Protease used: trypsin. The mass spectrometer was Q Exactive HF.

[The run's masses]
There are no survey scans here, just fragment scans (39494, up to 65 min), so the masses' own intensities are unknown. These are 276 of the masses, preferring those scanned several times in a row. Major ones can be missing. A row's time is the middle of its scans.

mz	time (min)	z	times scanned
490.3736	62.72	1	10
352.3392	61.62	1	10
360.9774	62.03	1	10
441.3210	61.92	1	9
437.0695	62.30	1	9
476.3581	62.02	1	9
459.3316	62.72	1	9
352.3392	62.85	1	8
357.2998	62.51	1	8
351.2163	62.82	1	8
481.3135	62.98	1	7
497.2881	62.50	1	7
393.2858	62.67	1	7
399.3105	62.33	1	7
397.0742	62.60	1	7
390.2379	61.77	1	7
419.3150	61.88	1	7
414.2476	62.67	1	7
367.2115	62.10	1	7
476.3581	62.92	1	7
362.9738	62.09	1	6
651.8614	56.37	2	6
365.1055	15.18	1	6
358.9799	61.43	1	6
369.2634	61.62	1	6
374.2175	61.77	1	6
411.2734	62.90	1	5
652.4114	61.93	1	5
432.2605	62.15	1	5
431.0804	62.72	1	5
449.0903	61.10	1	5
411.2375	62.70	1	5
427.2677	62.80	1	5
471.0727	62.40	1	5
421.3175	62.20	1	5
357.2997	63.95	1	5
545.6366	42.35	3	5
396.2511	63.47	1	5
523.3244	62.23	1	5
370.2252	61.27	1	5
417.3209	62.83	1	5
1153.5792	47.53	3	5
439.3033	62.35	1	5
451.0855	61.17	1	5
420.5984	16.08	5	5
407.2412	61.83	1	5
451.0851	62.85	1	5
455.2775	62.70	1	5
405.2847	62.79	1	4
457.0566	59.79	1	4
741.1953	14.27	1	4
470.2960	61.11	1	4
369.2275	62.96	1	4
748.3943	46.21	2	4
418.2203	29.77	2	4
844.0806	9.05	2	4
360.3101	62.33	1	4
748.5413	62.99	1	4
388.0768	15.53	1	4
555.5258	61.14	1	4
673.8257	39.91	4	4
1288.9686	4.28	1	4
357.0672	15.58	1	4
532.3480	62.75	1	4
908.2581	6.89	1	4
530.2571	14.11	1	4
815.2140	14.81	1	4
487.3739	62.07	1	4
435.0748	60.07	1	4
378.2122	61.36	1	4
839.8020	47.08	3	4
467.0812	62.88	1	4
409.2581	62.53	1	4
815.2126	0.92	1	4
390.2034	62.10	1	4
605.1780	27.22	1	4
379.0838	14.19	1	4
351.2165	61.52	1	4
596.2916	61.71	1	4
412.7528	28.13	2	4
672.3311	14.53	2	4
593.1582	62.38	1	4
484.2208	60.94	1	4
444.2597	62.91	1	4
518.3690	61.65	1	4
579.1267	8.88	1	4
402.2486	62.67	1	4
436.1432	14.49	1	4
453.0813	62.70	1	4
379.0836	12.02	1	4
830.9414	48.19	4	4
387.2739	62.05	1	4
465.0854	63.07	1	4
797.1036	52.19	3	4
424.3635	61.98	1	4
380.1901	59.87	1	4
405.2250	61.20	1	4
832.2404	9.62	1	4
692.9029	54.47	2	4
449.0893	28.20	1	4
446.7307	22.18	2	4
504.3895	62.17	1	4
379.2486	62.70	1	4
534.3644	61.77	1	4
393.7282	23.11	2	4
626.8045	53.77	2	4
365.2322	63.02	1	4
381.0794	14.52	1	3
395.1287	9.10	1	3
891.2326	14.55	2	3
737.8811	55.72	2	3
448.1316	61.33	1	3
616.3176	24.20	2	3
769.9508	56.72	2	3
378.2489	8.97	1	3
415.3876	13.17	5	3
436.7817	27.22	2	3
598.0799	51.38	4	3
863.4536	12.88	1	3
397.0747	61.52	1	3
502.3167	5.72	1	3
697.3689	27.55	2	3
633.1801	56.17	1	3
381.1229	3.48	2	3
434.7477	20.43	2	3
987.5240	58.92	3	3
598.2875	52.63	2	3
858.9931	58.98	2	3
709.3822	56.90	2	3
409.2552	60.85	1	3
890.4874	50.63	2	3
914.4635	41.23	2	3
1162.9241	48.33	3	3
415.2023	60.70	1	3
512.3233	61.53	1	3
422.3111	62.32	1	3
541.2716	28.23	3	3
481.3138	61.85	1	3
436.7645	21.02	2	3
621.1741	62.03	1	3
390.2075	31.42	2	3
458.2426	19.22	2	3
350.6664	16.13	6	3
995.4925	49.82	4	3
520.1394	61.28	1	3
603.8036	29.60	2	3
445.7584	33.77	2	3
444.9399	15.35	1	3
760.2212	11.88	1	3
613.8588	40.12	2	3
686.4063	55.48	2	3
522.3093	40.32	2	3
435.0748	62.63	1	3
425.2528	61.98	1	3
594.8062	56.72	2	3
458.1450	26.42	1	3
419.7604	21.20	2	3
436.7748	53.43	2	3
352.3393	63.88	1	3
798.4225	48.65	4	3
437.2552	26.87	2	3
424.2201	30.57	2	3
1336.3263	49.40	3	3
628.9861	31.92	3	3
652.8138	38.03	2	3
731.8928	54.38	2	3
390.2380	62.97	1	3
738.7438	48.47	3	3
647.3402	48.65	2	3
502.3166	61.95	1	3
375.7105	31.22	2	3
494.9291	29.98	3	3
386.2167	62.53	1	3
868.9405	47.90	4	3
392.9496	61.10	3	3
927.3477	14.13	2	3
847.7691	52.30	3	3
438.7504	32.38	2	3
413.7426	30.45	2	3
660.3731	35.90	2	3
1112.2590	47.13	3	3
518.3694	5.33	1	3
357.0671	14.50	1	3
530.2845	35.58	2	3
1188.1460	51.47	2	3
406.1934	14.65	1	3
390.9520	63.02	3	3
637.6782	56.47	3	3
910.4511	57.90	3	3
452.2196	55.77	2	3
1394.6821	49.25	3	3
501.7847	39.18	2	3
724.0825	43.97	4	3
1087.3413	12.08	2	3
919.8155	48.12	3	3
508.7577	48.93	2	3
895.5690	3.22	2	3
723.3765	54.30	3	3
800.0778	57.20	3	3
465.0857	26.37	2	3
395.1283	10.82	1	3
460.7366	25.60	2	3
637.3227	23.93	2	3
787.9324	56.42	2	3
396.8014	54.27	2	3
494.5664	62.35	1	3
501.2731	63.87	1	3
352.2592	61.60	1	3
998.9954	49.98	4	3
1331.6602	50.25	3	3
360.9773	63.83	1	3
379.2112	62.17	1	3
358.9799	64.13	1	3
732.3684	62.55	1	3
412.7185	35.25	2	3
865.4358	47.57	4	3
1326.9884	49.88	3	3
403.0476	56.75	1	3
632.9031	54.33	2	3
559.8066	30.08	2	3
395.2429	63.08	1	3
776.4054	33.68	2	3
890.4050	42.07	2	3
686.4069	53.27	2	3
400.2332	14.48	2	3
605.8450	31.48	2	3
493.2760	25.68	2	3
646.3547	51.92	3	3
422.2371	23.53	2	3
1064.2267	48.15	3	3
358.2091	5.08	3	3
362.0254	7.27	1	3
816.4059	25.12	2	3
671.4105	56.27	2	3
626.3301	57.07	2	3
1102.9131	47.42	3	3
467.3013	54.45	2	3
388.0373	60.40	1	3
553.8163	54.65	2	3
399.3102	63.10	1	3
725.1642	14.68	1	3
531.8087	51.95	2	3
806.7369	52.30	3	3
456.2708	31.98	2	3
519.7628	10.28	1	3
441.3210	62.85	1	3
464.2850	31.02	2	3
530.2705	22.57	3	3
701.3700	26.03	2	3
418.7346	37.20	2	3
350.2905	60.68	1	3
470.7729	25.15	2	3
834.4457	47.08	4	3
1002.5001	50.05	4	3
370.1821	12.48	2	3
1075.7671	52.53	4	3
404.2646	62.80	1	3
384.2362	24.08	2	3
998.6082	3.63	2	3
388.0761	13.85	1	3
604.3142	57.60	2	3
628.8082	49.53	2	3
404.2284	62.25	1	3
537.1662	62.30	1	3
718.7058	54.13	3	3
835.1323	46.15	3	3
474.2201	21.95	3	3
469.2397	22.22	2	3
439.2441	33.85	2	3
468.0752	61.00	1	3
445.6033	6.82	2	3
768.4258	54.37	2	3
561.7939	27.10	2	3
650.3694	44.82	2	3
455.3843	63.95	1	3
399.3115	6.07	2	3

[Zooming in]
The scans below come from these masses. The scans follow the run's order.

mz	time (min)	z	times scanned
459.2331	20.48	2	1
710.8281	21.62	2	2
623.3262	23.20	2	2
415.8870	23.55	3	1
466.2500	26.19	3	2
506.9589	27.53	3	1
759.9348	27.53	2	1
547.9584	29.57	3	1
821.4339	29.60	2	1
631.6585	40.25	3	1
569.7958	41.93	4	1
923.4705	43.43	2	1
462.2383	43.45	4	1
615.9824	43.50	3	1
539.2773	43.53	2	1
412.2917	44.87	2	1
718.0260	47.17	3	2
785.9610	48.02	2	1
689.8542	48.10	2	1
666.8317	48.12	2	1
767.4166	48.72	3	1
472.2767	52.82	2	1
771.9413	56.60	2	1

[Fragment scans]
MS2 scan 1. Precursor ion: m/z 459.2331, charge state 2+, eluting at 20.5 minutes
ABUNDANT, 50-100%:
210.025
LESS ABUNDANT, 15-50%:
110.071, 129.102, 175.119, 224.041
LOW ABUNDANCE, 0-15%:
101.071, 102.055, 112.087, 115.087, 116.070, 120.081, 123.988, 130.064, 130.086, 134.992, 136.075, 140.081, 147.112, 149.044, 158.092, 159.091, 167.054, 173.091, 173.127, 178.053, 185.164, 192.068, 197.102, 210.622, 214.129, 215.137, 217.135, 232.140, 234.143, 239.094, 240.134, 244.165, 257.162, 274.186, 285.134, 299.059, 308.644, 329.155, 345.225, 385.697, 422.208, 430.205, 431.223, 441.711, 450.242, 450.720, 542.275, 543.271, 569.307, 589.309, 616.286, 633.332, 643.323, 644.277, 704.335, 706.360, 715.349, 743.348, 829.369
Peak annotations: 175.119 y1, 274.186 y2, 589.309 y4, 704.335 y5, 214.129 b2, 329.155 b3, 644.277 b5, 743.348 b6, 158.092 y1-NH3, 257.162 y2-NH3, 422.208 y6-NH3 2+, 197.102 b2-NH3, 616.286 a5, 715.349 a6, 450.720 precursor-NH3 2+, 102.055 immonium E, 112.087 immonium R-NH3, 159.091 immonium W
ID: GRDEWVR (prob. 0.65)

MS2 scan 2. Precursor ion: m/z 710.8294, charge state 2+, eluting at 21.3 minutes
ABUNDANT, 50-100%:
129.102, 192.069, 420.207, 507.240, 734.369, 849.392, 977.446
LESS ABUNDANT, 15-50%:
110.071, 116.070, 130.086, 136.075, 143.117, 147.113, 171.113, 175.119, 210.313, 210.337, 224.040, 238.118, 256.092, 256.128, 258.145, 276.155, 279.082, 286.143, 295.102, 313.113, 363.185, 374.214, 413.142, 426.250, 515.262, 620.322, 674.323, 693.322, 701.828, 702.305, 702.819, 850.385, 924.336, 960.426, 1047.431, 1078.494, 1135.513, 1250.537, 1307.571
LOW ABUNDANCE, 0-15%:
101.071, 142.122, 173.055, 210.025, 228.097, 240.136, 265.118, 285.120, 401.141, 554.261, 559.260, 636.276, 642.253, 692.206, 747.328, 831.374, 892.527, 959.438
Peak annotations: 147.113 y1, 276.155 y2, 363.185 y3, 420.207 y4, 507.240 y5, 620.322 y6, 734.369 y7, 849.392 y8, 977.446 y9, 1078.494 y10, 1135.513 y11, 1250.537 y12, 1307.571 y13, 171.113 b2, 286.143 b3, 129.102 y1-H2O, 130.086 y1-NH3, 831.374 y8-H2O, 959.438 y9-H2O, 960.426 y9-NH3, 559.260 y11-H2O 2+, 554.261 b6-H2O, 143.117 a2, 258.145 a3, 701.828 precursor-H2O 2+, 702.305 precursor-NH3 2+, 173.055 int. GD, 101.071 immonium Q
ID: LGDGTQDNLSGSEK (prob. 0.99)

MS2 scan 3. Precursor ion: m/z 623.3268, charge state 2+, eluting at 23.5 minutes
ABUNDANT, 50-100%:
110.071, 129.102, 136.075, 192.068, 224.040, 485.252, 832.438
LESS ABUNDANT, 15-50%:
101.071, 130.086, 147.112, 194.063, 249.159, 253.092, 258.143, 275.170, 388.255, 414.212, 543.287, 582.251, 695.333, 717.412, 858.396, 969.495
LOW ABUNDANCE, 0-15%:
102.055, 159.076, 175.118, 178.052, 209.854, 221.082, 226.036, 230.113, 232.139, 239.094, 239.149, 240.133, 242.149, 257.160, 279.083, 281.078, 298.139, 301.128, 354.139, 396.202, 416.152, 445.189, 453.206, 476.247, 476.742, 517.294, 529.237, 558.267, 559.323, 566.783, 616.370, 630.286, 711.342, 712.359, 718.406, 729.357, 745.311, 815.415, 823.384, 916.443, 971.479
Peak annotations: 147.112 y1, 275.170 y2, 388.255 y3, 517.294 y4, 616.370 y5, 717.412 y6, 832.438 y7, 969.495 y8, 485.252 y8 2+, 566.783 y9 2+, 414.212 b3, 529.237 b4, 630.286 b5, 729.357 b6, 858.396 b7, 971.479 b8, 129.102 y1-H2O, 130.086 y1-NH3, 257.160 y2-H2O, 258.143 y2-NH3, 815.415 y7-NH3, 476.247 y8-H2O 2+, 476.742 y8-NH3 2+, 558.267 y9-NH3 2+, 396.202 b3-H2O, 711.342 b6-H2O, 249.159 a2, 242.149 int. LQ, 253.092 int. HD, 301.128 int. YH, 354.139 int. HDT, 416.152 int. YHD, 445.189 int. DTVE, 453.206 int. HDTV, 101.071 immonium Q, 102.055 immonium E, 110.071 immonium H, 136.075 immonium Y
ID: LYHDTVELQK (prob. 0.99)

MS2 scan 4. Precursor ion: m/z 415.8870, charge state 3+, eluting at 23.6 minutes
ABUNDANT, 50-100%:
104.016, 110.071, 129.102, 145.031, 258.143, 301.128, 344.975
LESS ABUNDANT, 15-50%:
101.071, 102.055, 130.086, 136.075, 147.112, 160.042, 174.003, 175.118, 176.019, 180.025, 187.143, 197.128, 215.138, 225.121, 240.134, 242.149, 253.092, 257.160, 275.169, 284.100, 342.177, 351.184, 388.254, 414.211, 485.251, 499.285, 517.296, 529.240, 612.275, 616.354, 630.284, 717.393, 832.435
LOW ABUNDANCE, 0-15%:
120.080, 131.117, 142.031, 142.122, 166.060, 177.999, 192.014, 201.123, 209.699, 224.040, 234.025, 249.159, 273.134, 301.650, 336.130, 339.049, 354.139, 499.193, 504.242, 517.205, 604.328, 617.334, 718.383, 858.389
The same neutral mass as scan 3, in a different charge state and at about the same time. Shared peaks include that scan's b5, b7, y1, y2, y3, y4, y7 and y8 2+.
Peak annotations: 147.112 y1, 275.169 y2, 388.254 y3, 517.296 y4, 832.435 y7, 485.251 y8 2+, 414.211 b3, 529.240 b4, 630.284 b5, 858.389 b7, 129.102 y1-H2O, 130.086 y1-NH3, 257.160 y2-H2O, 258.143 y2-NH3, 499.285 y4-H2O, 612.275 b5-H2O, 249.159 a2, 336.130 int. HDT-H2O, 354.139 int. HDT, 517.205 int. YHDT, 101.071 immonium Q, 102.055 immonium E, 110.071 immonium H, 136.075 immonium Y
ID: LYHDTVELQK (prob. 0.99)

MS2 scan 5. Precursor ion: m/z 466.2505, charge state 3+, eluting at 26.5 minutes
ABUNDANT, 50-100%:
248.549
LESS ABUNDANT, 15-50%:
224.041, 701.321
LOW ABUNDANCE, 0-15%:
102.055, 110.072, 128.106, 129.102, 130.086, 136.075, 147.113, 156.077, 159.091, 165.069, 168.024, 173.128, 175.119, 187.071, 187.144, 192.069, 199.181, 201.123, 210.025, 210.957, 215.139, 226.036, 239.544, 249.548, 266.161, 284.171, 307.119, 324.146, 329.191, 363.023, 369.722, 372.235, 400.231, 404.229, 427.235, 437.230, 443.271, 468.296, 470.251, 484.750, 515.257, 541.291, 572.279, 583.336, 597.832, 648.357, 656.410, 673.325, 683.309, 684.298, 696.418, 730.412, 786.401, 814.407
Peak annotations: 147.113 y1, 284.171 y2, 470.251 y3, 583.336 y4, 696.418 y5, 329.191 b3, 400.231 b4, 515.257 b5, 572.279 b6, 701.321 b7, 814.407 b8, 129.102 y1-H2O, 130.086 y1-NH3, 266.161 y2-H2O, 404.229 y6-H2O 2+, 683.309 b7-H2O, 684.298 b7-NH3, 372.235 a4, 673.325 a7, 437.230 int. LWH, 102.055 immonium E, 110.072 immonium H, 159.091 immonium W
ID: RTAADGEILWHK (prob. 0.99)

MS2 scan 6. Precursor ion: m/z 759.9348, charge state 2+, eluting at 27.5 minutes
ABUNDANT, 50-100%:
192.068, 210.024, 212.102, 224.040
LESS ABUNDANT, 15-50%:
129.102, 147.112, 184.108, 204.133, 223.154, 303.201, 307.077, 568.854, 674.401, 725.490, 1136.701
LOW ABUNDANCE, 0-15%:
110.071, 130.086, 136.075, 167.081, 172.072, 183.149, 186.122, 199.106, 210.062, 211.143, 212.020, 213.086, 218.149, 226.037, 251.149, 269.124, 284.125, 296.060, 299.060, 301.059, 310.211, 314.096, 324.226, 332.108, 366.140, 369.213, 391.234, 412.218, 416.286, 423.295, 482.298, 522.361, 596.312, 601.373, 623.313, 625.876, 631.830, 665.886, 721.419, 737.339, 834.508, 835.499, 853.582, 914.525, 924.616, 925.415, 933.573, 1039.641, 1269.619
Peak annotations: 147.112 y1, 204.133 y2, 303.201 y3, 416.286 y4, 725.490 y7, 853.582 y8, 924.616 y9, 1039.641 y10, 1136.701 y11, 568.854 y11 2+, 625.876 y12 2+, 674.401 y13 2+, 172.072 b2, 269.124 b3, 129.102 y1-H2O, 130.086 y1-NH3, 186.122 y2-H2O, 665.886 y13-NH3 2+, 366.140 b4-NH3, 284.125 int. PDA, 310.211 int. PIV, 412.218 int. PDAK, 423.295 int. PIVL, 522.361 int. PIVLV, 623.313 int. PNPDAK
ID: GNPNPDAKPIVLVGK (prob. 0.99)

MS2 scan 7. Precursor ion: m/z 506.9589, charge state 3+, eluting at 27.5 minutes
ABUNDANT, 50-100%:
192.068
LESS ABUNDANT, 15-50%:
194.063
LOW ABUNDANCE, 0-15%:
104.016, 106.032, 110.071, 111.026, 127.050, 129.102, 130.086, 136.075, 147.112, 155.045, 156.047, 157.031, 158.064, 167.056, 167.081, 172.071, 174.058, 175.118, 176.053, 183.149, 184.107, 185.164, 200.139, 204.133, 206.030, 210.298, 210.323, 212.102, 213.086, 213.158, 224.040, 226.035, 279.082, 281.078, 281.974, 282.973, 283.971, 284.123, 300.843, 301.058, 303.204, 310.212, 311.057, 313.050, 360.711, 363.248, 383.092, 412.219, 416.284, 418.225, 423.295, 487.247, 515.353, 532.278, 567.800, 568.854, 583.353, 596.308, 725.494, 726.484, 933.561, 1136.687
Same neutral mass as scan 6, at another charge and at about the same time. Shared peaks include scan 6's b2, y1, y2, y3, y4, y7, y11 and y11 2+.
Peak annotations: 147.112 y1, 204.133 y2, 303.204 y3, 416.284 y4, 515.353 y5, 725.494 y7, 363.248 y7 2+, 1136.687 y11, 568.854 y11 2+, 172.071 b2, 129.102 y1-H2O, 130.086 y1-NH3, 155.045 b2-NH3
ID: GNPNPDAKPIVLVGK (prob. 0.90)

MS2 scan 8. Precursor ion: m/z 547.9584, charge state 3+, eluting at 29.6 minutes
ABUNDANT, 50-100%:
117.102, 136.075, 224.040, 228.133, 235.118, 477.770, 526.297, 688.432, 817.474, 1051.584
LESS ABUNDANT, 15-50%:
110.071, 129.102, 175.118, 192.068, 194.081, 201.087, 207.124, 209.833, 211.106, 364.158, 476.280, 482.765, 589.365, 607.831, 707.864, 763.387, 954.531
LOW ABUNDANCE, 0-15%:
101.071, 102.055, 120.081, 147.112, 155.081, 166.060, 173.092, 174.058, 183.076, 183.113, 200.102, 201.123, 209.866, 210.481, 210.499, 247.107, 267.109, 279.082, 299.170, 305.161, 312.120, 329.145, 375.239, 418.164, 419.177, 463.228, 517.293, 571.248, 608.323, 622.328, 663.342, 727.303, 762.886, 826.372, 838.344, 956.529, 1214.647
Peak annotations: 175.118 y1, 476.280 y4, 589.365 y5, 688.432 y6, 817.474 y7, 954.531 y8, 477.770 y8 2+, 1051.584 y9, 526.297 y9 2+, 1214.647 y10, 607.831 y10 2+, 707.864 y12 2+, 228.133 b2, 299.170 b3, 517.293 y9-H2O 2+, 663.342 y11-H2O 2+, 762.886 y13-H2O 2+, 763.387 y13-NH3 2+, 211.106 b2-NH3, 173.092 int. AE-CO, 183.076 int. AE-H2O, 183.113 int. TV-H2O, 200.102 int. QA, 201.087 int. AE, 201.123 int. TV, 207.124 int. PH-CO, 235.118 int. PH, 267.109 int. HE, 329.145 int. QAE, 364.158 int. PHE, 463.228 int. PHEV, 101.071 immonium Q, 102.055 immonium E, 110.071 immonium H, 136.075 immonium Y
ID: VQAEYPHEVITTVR (prob. 0.99)

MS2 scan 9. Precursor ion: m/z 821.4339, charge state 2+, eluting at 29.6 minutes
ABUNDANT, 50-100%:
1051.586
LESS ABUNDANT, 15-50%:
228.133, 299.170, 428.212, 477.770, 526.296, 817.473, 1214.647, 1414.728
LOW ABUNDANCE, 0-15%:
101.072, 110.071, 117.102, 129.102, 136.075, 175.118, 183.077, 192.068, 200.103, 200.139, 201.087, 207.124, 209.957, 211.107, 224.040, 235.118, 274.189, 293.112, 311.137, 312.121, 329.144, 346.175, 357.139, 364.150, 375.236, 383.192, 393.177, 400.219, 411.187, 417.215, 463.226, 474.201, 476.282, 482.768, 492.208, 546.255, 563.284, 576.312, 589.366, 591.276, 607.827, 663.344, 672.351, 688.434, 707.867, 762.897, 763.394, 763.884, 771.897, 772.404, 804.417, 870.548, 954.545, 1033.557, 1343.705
The same neutral mass as scan 8, in a different charge state and at about the same time. Shared peaks include scan 8's y6, y7, y8 2+, y9, y9 2+, y10, y10 2+ and y12 2+.
Peak annotations: 175.118 y1, 274.189 y2, 375.236 y3, 476.282 y4, 589.366 y5, 688.434 y6, 817.473 y7, 477.770 y8 2+, 1051.586 y9, 526.296 y9 2+, 1214.647 y10, 607.827 y10 2+, 672.351 y11 2+, 1414.728 y12, 707.867 y12 2+, 771.897 y13 2+, 228.133 b2, 299.170 b3, 428.212 b4, 591.276 b5, 663.344 y11-H2O 2+, 762.897 y13-H2O 2+, 211.107 b2-NH3, 411.187 b4-NH3, 200.139 a2, 400.219 a4, 563.284 a5, 183.077 int. AE-H2O, 200.103 int. QA, 201.087 int. AE, 207.124 int. PH-CO, 235.118 int. PH, 293.112 int. EY, 329.144 int. QAE, 364.150 int. AEY, 463.226 int. PHEV, 492.208 int. QAEY, 576.312 int. PHEVI, 101.072 immonium Q, 110.071 immonium H, 136.075 immonium Y, 772.404 y13 2+ isotope
ID: VQAEYPHEVITTVR (prob. 0.99)

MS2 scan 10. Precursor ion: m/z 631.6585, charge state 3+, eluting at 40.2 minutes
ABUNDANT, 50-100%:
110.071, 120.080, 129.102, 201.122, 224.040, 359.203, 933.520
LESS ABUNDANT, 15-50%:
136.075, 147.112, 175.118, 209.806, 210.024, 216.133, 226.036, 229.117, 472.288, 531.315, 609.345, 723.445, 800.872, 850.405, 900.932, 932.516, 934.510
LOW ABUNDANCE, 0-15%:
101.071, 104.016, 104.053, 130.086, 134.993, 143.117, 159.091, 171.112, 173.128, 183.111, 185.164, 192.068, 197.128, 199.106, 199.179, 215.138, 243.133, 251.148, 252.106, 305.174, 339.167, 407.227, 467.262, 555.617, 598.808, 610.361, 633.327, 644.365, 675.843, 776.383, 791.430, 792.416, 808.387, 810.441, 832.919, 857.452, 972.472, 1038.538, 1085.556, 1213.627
Peak annotations: 175.118 y1, 359.203 y3, 472.288 y4, 609.345 y5, 305.174 y5 2+, 857.452 y7, 972.472 y8, 1085.556 y9, 1213.627 y10, 675.843 y11 2+, 776.383 y13 2+, 832.919 y14 2+, 555.617 y14 3+, 229.117 b2, 808.387 b7, 598.808 y10-NH3 2+, 201.122 a2, 101.071 immonium Q, 110.071 immonium H, 120.080 immonium F
ID: DILSNHQIDTFHLPSR (prob. 0.99)

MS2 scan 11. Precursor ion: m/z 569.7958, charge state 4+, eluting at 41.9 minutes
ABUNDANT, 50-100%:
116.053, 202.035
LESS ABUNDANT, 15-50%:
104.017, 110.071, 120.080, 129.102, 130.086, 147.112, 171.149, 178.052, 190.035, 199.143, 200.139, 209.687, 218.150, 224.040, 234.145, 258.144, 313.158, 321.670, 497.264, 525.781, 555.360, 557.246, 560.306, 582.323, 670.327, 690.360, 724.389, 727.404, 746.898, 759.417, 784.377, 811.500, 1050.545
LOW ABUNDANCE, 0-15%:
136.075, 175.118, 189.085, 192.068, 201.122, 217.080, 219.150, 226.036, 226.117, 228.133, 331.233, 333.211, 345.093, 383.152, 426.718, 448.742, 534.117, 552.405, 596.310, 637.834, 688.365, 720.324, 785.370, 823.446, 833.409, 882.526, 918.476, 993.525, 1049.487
Peak annotations: 147.112 y1, 218.150 y2, 331.233 y3, 759.417 y7, 448.742 y8 2+, 993.525 y9, 497.264 y9 2+, 1050.545 y10, 525.781 y10 2+, 582.323 y11 2+, 690.360 y13 2+, 746.898 y14 2+, 557.246 b5, 670.327 b6, 784.377 b7, 129.102 y1-H2O, 130.086 y1-NH3, 200.139 y2-H2O, 201.122 y2-NH3, 555.360 y5-H2O, 637.834 y12-H2O 2+, 110.071 immonium H, 120.080 immonium F
ID: FSHGQINLSELGPHADELLAK (prob. 0.99)

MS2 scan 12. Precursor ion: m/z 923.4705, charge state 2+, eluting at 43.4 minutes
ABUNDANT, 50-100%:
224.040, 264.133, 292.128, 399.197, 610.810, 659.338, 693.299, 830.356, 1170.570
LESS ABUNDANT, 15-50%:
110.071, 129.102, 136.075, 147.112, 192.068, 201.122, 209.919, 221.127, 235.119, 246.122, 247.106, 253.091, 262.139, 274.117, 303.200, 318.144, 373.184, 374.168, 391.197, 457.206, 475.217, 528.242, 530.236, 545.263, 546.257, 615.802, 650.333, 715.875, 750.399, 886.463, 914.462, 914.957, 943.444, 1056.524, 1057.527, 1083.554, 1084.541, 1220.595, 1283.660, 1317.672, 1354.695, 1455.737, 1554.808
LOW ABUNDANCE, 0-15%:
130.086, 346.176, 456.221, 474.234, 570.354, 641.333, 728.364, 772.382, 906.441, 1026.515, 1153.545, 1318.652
Peak annotations: 147.112 y1, 262.139 y2, 399.197 y3, 530.236 y4, 693.299 y5, 830.356 y6, 943.444 y7, 1056.524 y8, 1170.570 y9, 1283.660 y10, 1354.695 y11, 1455.737 y12, 728.364 y12 2+, 1554.808 y13, 292.128 b2, 391.197 b3, 129.102 y1-H2O, 130.086 y1-NH3, 1153.545 y9-NH3, 274.117 b2-H2O, 373.184 b3-H2O, 374.168 b3-NH3, 474.234 b4-H2O, 475.217 b4-NH3, 546.257 b5-NH3, 659.338 b6-NH3, 886.463 b8-NH3, 650.333 b11-NH3 2+, 264.133 a2, 914.462 precursor-H2O 2+, 914.957 precursor-NH3 2+, 201.122 int. VT, 253.091 int. HD, 110.071 immonium H, 136.075 immonium Y, 1057.527 y8 isotope
ID: QYVTALNIIHYMHDK (prob. 0.99)

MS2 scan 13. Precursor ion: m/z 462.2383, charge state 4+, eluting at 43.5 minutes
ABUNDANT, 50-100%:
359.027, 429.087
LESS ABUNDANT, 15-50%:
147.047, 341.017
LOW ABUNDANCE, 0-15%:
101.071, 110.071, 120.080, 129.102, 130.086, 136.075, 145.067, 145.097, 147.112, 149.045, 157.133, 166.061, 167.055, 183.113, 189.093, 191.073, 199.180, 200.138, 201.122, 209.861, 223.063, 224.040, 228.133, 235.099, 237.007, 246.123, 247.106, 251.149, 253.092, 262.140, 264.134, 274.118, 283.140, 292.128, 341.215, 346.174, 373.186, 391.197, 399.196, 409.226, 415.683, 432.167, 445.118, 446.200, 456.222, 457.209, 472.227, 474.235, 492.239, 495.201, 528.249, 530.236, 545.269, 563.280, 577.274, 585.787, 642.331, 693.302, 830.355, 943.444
The same neutral mass as scan 12, in a different charge state and at about the same time. Recurring here: scan 12's b3, y1, y2, y3, y4, y5, y6 and y7.
Peak annotations: 147.112 y1, 262.140 y2, 399.196 y3, 530.236 y4, 693.302 y5, 830.355 y6, 415.683 y6 2+, 943.444 y7, 472.227 y7 2+, 585.787 y9 2+, 642.331 y10 2+, 292.128 b2, 391.197 b3, 492.239 b4, 563.280 b5, 129.102 y1-H2O, 130.086 y1-NH3, 577.274 y9-NH3 2+, 274.118 b2-H2O, 373.186 b3-H2O, 474.235 b4-H2O, 545.269 b5-H2O, 101.071 a1, 264.134 a2, 341.215 int. LNI, 432.167 int. HYM, 110.071 immonium H, 136.075 immonium Y
ID: QYVTALNIIHYMHDK (prob. 0.99)

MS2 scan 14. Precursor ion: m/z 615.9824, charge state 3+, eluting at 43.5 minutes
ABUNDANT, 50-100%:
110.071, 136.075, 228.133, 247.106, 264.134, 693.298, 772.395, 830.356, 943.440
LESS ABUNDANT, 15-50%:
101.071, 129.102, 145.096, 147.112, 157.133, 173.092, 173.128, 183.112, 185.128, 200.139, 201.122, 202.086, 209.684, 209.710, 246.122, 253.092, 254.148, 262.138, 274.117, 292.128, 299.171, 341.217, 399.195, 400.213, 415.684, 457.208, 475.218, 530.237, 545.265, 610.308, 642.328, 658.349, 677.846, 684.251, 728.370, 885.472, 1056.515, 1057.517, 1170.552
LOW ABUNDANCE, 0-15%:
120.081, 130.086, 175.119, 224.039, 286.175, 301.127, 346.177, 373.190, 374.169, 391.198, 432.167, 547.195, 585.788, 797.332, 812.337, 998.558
The same neutral mass as scan 12, in a different charge state and at about the same time. Shared peaks include that scan's y2, y3, y4, y5, y6, y7, y8 and y12 2+.
Peak annotations: 147.112 y1, 262.138 y2, 399.195 y3, 530.237 y4, 693.298 y5, 830.356 y6, 415.684 y6 2+, 943.440 y7, 1056.515 y8, 585.788 y9 2+, 642.328 y10 2+, 677.846 y11 2+, 728.370 y12 2+, 292.128 b2, 391.198 b3, 129.102 y1-H2O, 130.086 y1-NH3, 274.117 b2-H2O, 373.190 b3-H2O, 374.169 b3-NH3, 475.218 b4-NH3, 545.265 b5-H2O, 658.349 b6-H2O, 772.395 b7-H2O, 885.472 b8-H2O, 998.558 b9-H2O, 101.071 a1, 264.134 a2, 610.308 precursor-NH3 3+, 145.096 int. TA-CO, 157.133 int. AL-CO, 173.092 int. TA, 173.128 int. VT-CO, 183.112 int. VT-H2O, 185.128 int. AL, 200.139 int. LN-CO, 201.122 int. VT, 228.133 int. LN, 253.092 int. HD, 286.175 int. TAL, 299.171 int. ALN, 301.127 int. HY, 341.217 int. LNI, 432.167 int. HYM, 547.195 int. YMHD, 110.071 immonium H, 136.075 immonium Y, 1057.517 y8 isotope
ID: QYVTALNIIHYMHDK (prob. 0.99)

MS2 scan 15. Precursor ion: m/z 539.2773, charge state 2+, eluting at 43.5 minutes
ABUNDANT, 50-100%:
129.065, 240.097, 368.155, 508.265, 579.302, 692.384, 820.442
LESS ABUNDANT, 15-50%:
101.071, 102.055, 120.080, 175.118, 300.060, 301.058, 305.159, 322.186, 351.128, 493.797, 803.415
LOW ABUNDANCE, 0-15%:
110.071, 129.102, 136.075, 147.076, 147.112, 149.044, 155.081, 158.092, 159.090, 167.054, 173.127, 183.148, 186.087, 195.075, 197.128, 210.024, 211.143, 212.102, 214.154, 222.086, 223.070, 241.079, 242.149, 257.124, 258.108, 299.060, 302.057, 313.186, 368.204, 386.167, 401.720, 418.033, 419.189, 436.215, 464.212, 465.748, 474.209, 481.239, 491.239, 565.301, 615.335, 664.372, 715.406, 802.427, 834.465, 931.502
Peak annotations: 175.118 y1, 322.186 y2, 508.265 y3, 579.302 y4, 692.384 y5, 820.442 y6, 258.108 b2, 386.167 b3, 158.092 y1-NH3, 305.159 y2-NH3, 491.239 y3-NH3, 803.415 y6-NH3, 240.097 b2-H2O, 241.079 b2-NH3, 368.155 b3-H2O, 481.239 b4-H2O, 102.055 a1, 214.154 int. QL-CO, 242.149 int. QL, 257.124 int. QQ, 313.186 int. QLA, 101.071 immonium Q, 120.080 immonium F, 159.090 immonium W
ID: EQQLAWFR (prob. 0.99)

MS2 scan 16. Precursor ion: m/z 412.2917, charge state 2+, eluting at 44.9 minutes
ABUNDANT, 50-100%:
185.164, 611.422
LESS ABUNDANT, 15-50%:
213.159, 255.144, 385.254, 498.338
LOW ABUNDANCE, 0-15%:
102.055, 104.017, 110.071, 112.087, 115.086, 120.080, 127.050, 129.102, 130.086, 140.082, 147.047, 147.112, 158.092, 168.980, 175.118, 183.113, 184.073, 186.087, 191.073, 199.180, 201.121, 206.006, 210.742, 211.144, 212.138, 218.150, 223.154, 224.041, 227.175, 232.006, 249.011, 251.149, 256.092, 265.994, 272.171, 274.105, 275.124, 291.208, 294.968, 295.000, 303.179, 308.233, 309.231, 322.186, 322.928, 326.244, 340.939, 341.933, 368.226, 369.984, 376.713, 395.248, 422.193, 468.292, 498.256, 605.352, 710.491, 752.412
Peak annotations: 175.118 y1, 272.171 y2, 385.254 y3, 498.338 y4, 611.422 y5, 710.491 y6, 213.159 b2, 326.244 b3, 158.092 y1-NH3, 255.144 y2-NH3, 368.226 y3-NH3, 308.233 b3-H2O, 185.164 a2, 199.180 int. LL-CO, 211.144 int. LP, 227.175 int. LL, 112.087 immonium R-NH3
ID: LVLLLPR (prob. 0.65); alternatively LVLLIPR (prob. 0.35)

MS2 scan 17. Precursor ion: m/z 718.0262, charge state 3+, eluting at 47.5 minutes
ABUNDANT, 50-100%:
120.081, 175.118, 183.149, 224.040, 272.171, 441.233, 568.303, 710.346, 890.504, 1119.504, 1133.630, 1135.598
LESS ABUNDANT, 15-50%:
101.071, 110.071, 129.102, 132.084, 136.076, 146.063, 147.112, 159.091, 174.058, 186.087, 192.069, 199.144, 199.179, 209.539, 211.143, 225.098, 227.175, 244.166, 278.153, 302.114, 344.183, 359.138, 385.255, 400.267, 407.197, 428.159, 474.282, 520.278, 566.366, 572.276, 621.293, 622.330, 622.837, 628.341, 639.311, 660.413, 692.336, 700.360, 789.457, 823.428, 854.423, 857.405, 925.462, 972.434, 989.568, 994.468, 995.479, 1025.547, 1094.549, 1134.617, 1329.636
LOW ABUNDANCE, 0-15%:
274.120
Peak annotations: 175.118 y1, 272.171 y2, 385.255 y3, 628.341 y5, 857.405 y7, 972.434 y8, 1119.504 y9, 1329.636 y11, 225.098 b2, 639.311 b6, 710.346 b7, 823.428 b8, 621.293 b6-H2O, 692.336 b7-H2O, 101.071 immonium Q, 110.071 immonium H, 120.081 immonium F
ID: SHLDSVAIPIFDNDQDIPR (prob. 0.99)

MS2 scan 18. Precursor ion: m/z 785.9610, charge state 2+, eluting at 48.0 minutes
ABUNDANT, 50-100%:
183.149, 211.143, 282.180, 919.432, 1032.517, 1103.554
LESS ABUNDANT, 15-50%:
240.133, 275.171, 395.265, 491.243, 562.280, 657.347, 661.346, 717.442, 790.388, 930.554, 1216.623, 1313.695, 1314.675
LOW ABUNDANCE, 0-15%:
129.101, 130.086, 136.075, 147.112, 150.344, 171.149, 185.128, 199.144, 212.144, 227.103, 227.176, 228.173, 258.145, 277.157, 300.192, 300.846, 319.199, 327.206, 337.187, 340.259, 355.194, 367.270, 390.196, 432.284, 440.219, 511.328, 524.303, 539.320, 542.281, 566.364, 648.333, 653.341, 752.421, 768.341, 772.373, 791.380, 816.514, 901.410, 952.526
Peak annotations: 147.112 y1, 319.199 y3, 432.284 y4, 717.442 y7, 816.514 y8, 930.554 y9, 199.144 b2, 300.192 b3, 129.101 y1-H2O, 130.086 y1-NH3, 282.180 b3-H2O, 171.149 a2
ID: VVTNNLNVATLLTAK (prob. 0.90)

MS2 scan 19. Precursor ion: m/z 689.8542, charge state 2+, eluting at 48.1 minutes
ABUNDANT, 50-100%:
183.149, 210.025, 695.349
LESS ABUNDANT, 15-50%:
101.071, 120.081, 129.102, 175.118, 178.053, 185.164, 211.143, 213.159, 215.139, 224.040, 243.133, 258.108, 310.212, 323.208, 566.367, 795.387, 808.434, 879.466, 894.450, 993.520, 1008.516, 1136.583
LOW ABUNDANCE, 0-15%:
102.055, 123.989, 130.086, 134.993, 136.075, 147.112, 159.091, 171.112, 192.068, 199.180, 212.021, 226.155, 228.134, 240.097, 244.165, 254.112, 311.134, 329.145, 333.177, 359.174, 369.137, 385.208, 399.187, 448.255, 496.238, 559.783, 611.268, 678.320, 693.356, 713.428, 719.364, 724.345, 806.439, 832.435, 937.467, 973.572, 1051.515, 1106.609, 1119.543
Peak annotations: 175.118 y1, 695.349 y5, 808.434 y6, 879.466 y7, 1008.516 y8, 243.133 b2, 678.320 y5-NH3, 1119.543 y9-NH3, 559.783 y9-H2O 2+, 215.139 a2, 311.134 int. QEA-H2O, 329.145 int. QEA, 101.071 immonium Q, 102.055 immonium E, 120.081 immonium F
ID: IEQEALPFFER (prob. 0.99)

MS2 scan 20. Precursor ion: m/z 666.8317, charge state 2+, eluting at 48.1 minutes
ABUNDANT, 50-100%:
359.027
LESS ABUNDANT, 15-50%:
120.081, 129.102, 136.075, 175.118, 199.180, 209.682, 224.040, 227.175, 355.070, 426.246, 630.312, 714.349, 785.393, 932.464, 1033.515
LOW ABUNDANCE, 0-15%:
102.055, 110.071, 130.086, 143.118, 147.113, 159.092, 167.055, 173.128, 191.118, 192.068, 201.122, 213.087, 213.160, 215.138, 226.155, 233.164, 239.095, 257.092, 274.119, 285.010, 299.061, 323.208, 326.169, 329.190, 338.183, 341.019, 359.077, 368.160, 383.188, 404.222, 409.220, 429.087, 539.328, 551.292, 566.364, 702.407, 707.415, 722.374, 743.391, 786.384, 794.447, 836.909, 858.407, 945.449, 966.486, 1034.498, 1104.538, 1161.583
Peak annotations: 175.118 y1, 404.222 y3, 551.292 y4, 714.349 y5, 785.393 y6, 932.464 y7, 1033.515 y8, 383.188 b4-H2O, 120.081 immonium F, 136.075 immonium Y
ID: ADITFAYFTQR (prob. 0.99)

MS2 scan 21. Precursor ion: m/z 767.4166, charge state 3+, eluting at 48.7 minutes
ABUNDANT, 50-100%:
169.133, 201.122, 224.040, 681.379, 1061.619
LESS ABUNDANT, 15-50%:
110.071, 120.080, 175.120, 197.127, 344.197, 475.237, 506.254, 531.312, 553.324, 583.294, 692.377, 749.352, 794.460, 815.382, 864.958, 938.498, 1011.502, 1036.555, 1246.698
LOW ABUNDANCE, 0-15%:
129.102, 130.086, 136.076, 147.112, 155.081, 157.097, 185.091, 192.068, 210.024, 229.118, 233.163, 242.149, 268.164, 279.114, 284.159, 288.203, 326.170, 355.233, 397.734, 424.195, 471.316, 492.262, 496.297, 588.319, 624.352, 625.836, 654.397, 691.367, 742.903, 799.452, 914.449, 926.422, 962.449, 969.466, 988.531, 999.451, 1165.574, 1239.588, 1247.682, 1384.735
Peak annotations: 175.120 y1, 288.203 y2, 496.297 y4, 553.324 y5, 624.352 y6, 681.379 y7, 794.460 y8, 397.734 y8 2+, 1061.619 y11, 531.312 y11 2+, 1246.698 y13, 692.377 y14 2+, 742.903 y15 2+, 799.452 y16 2+, 864.958 y17 2+, 1036.555 y20 2+, 229.118 b2, 326.170 b3, 938.498 b19 2+, 201.122 a2, 155.081 int. PG, 169.133 int. PV-CO, 197.127 int. PV, 242.149 int. LGA, 268.164 int. PGL, 279.114 int. FM, 344.197 int. PVF, 355.233 int. LLGA, 424.195 int. THGQ, 475.237 int. PVFM, 588.319 int. PVFMI, 110.071 immonium H, 120.080 immonium F
ID: DIPVFMITHGQPGLLGAGAHLR (prob. 0.99)

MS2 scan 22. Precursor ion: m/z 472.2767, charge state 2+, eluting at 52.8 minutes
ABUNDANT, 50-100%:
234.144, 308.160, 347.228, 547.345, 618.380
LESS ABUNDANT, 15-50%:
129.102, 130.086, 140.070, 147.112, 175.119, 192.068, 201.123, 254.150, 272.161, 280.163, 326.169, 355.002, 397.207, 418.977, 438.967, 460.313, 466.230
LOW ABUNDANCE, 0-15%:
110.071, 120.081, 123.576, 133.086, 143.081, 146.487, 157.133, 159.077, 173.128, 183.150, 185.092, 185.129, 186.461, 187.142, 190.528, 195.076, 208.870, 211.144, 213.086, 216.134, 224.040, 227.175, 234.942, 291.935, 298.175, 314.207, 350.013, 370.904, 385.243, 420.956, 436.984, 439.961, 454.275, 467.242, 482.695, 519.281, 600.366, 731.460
Peak annotations: 147.112 y1, 234.144 y2, 347.228 y3, 460.313 y4, 547.345 y5, 618.380 y6, 731.460 y7, 213.086 b2, 326.169 b3, 397.207 b4, 129.102 y1-H2O, 130.086 y1-NH3, 216.134 y2-H2O, 600.366 y6-H2O, 195.076 b2-H2O, 308.160 b3-H2O, 466.230 b5-H2O, 185.092 a2, 298.175 a3, 157.133 int. LA-CO, 159.077 int. AS, 173.128 int. SI-CO, 185.129 int. LA, 201.123 int. SI, 227.175 int. IL, 254.150 int. LAS-H2O, 272.161 int. LAS, 314.207 int. SIL, 385.243 int. LASI
ID: [-17.0265]-QTLASILSK (prob. 0.99)

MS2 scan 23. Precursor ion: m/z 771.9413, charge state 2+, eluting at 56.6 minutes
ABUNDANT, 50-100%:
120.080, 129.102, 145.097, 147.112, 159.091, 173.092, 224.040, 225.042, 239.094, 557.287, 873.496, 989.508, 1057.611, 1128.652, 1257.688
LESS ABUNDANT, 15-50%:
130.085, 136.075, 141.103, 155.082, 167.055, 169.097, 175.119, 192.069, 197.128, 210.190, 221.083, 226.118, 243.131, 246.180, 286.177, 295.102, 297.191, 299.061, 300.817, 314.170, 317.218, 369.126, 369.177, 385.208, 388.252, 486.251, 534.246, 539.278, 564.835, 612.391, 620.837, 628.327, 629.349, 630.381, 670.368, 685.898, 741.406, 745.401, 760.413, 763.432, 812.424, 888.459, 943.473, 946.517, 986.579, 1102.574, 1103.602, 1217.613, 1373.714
Peak annotations: 147.112 y1, 246.180 y2, 317.218 y3, 388.252 y4, 630.381 y6, 745.401 y7, 873.496 y8, 986.579 y9, 1057.611 y10, 1128.652 y11, 564.835 y11 2+, 1257.688 y12, 629.349 y12 2+, 685.898 y13 2+, 173.092 b2, 286.177 b3, 486.251 b5, 557.287 b6, 670.368 b7, 129.102 y1-H2O, 130.085 y1-NH3, 620.837 y12-NH3 2+, 155.082 b2-H2O, 539.278 b6-H2O, 145.097 a2, 763.432 precursor-NH3 2+, 243.131 int. IE, 314.170 int. AIE
ID: TAIEAALKDLEAAVK (prob. 0.99)

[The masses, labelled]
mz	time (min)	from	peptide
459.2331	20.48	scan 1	GRDEWVR (uncertain)
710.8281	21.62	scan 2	LGDGTQDNLSGSEK
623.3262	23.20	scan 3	LYHDTVELQK
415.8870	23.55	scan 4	LYHDTVELQK
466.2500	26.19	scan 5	RTAADGEILWHK
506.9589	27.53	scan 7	GNPNPDAKPIVLVGK
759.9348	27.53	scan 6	GNPNPDAKPIVLVGK
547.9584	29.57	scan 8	VQAEYPHEVITTVR
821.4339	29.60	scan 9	VQAEYPHEVITTVR
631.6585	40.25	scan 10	DILSNHQIDTFHLPSR
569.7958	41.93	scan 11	FSHGQINLSELGPHADELLAK
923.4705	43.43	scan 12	QYVTALNIIHYMHDK
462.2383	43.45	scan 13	QYVTALNIIHYMHDK
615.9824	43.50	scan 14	QYVTALNIIHYMHDK
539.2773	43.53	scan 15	EQQLAWFR
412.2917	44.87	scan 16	LVLLLPR (I or L uncertain)
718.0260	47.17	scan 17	SHLDSVAIPIFDNDQDIPR
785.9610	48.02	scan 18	VVTNNLNVATLLTAK
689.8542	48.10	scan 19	IEQEALPFFER
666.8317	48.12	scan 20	ADITFAYFTQR
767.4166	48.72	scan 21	DIPVFMITHGQPGLLGAGAHLR
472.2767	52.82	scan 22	[-17.0265]-QTLASILSK
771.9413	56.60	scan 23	TAIEAALKDLEAAVK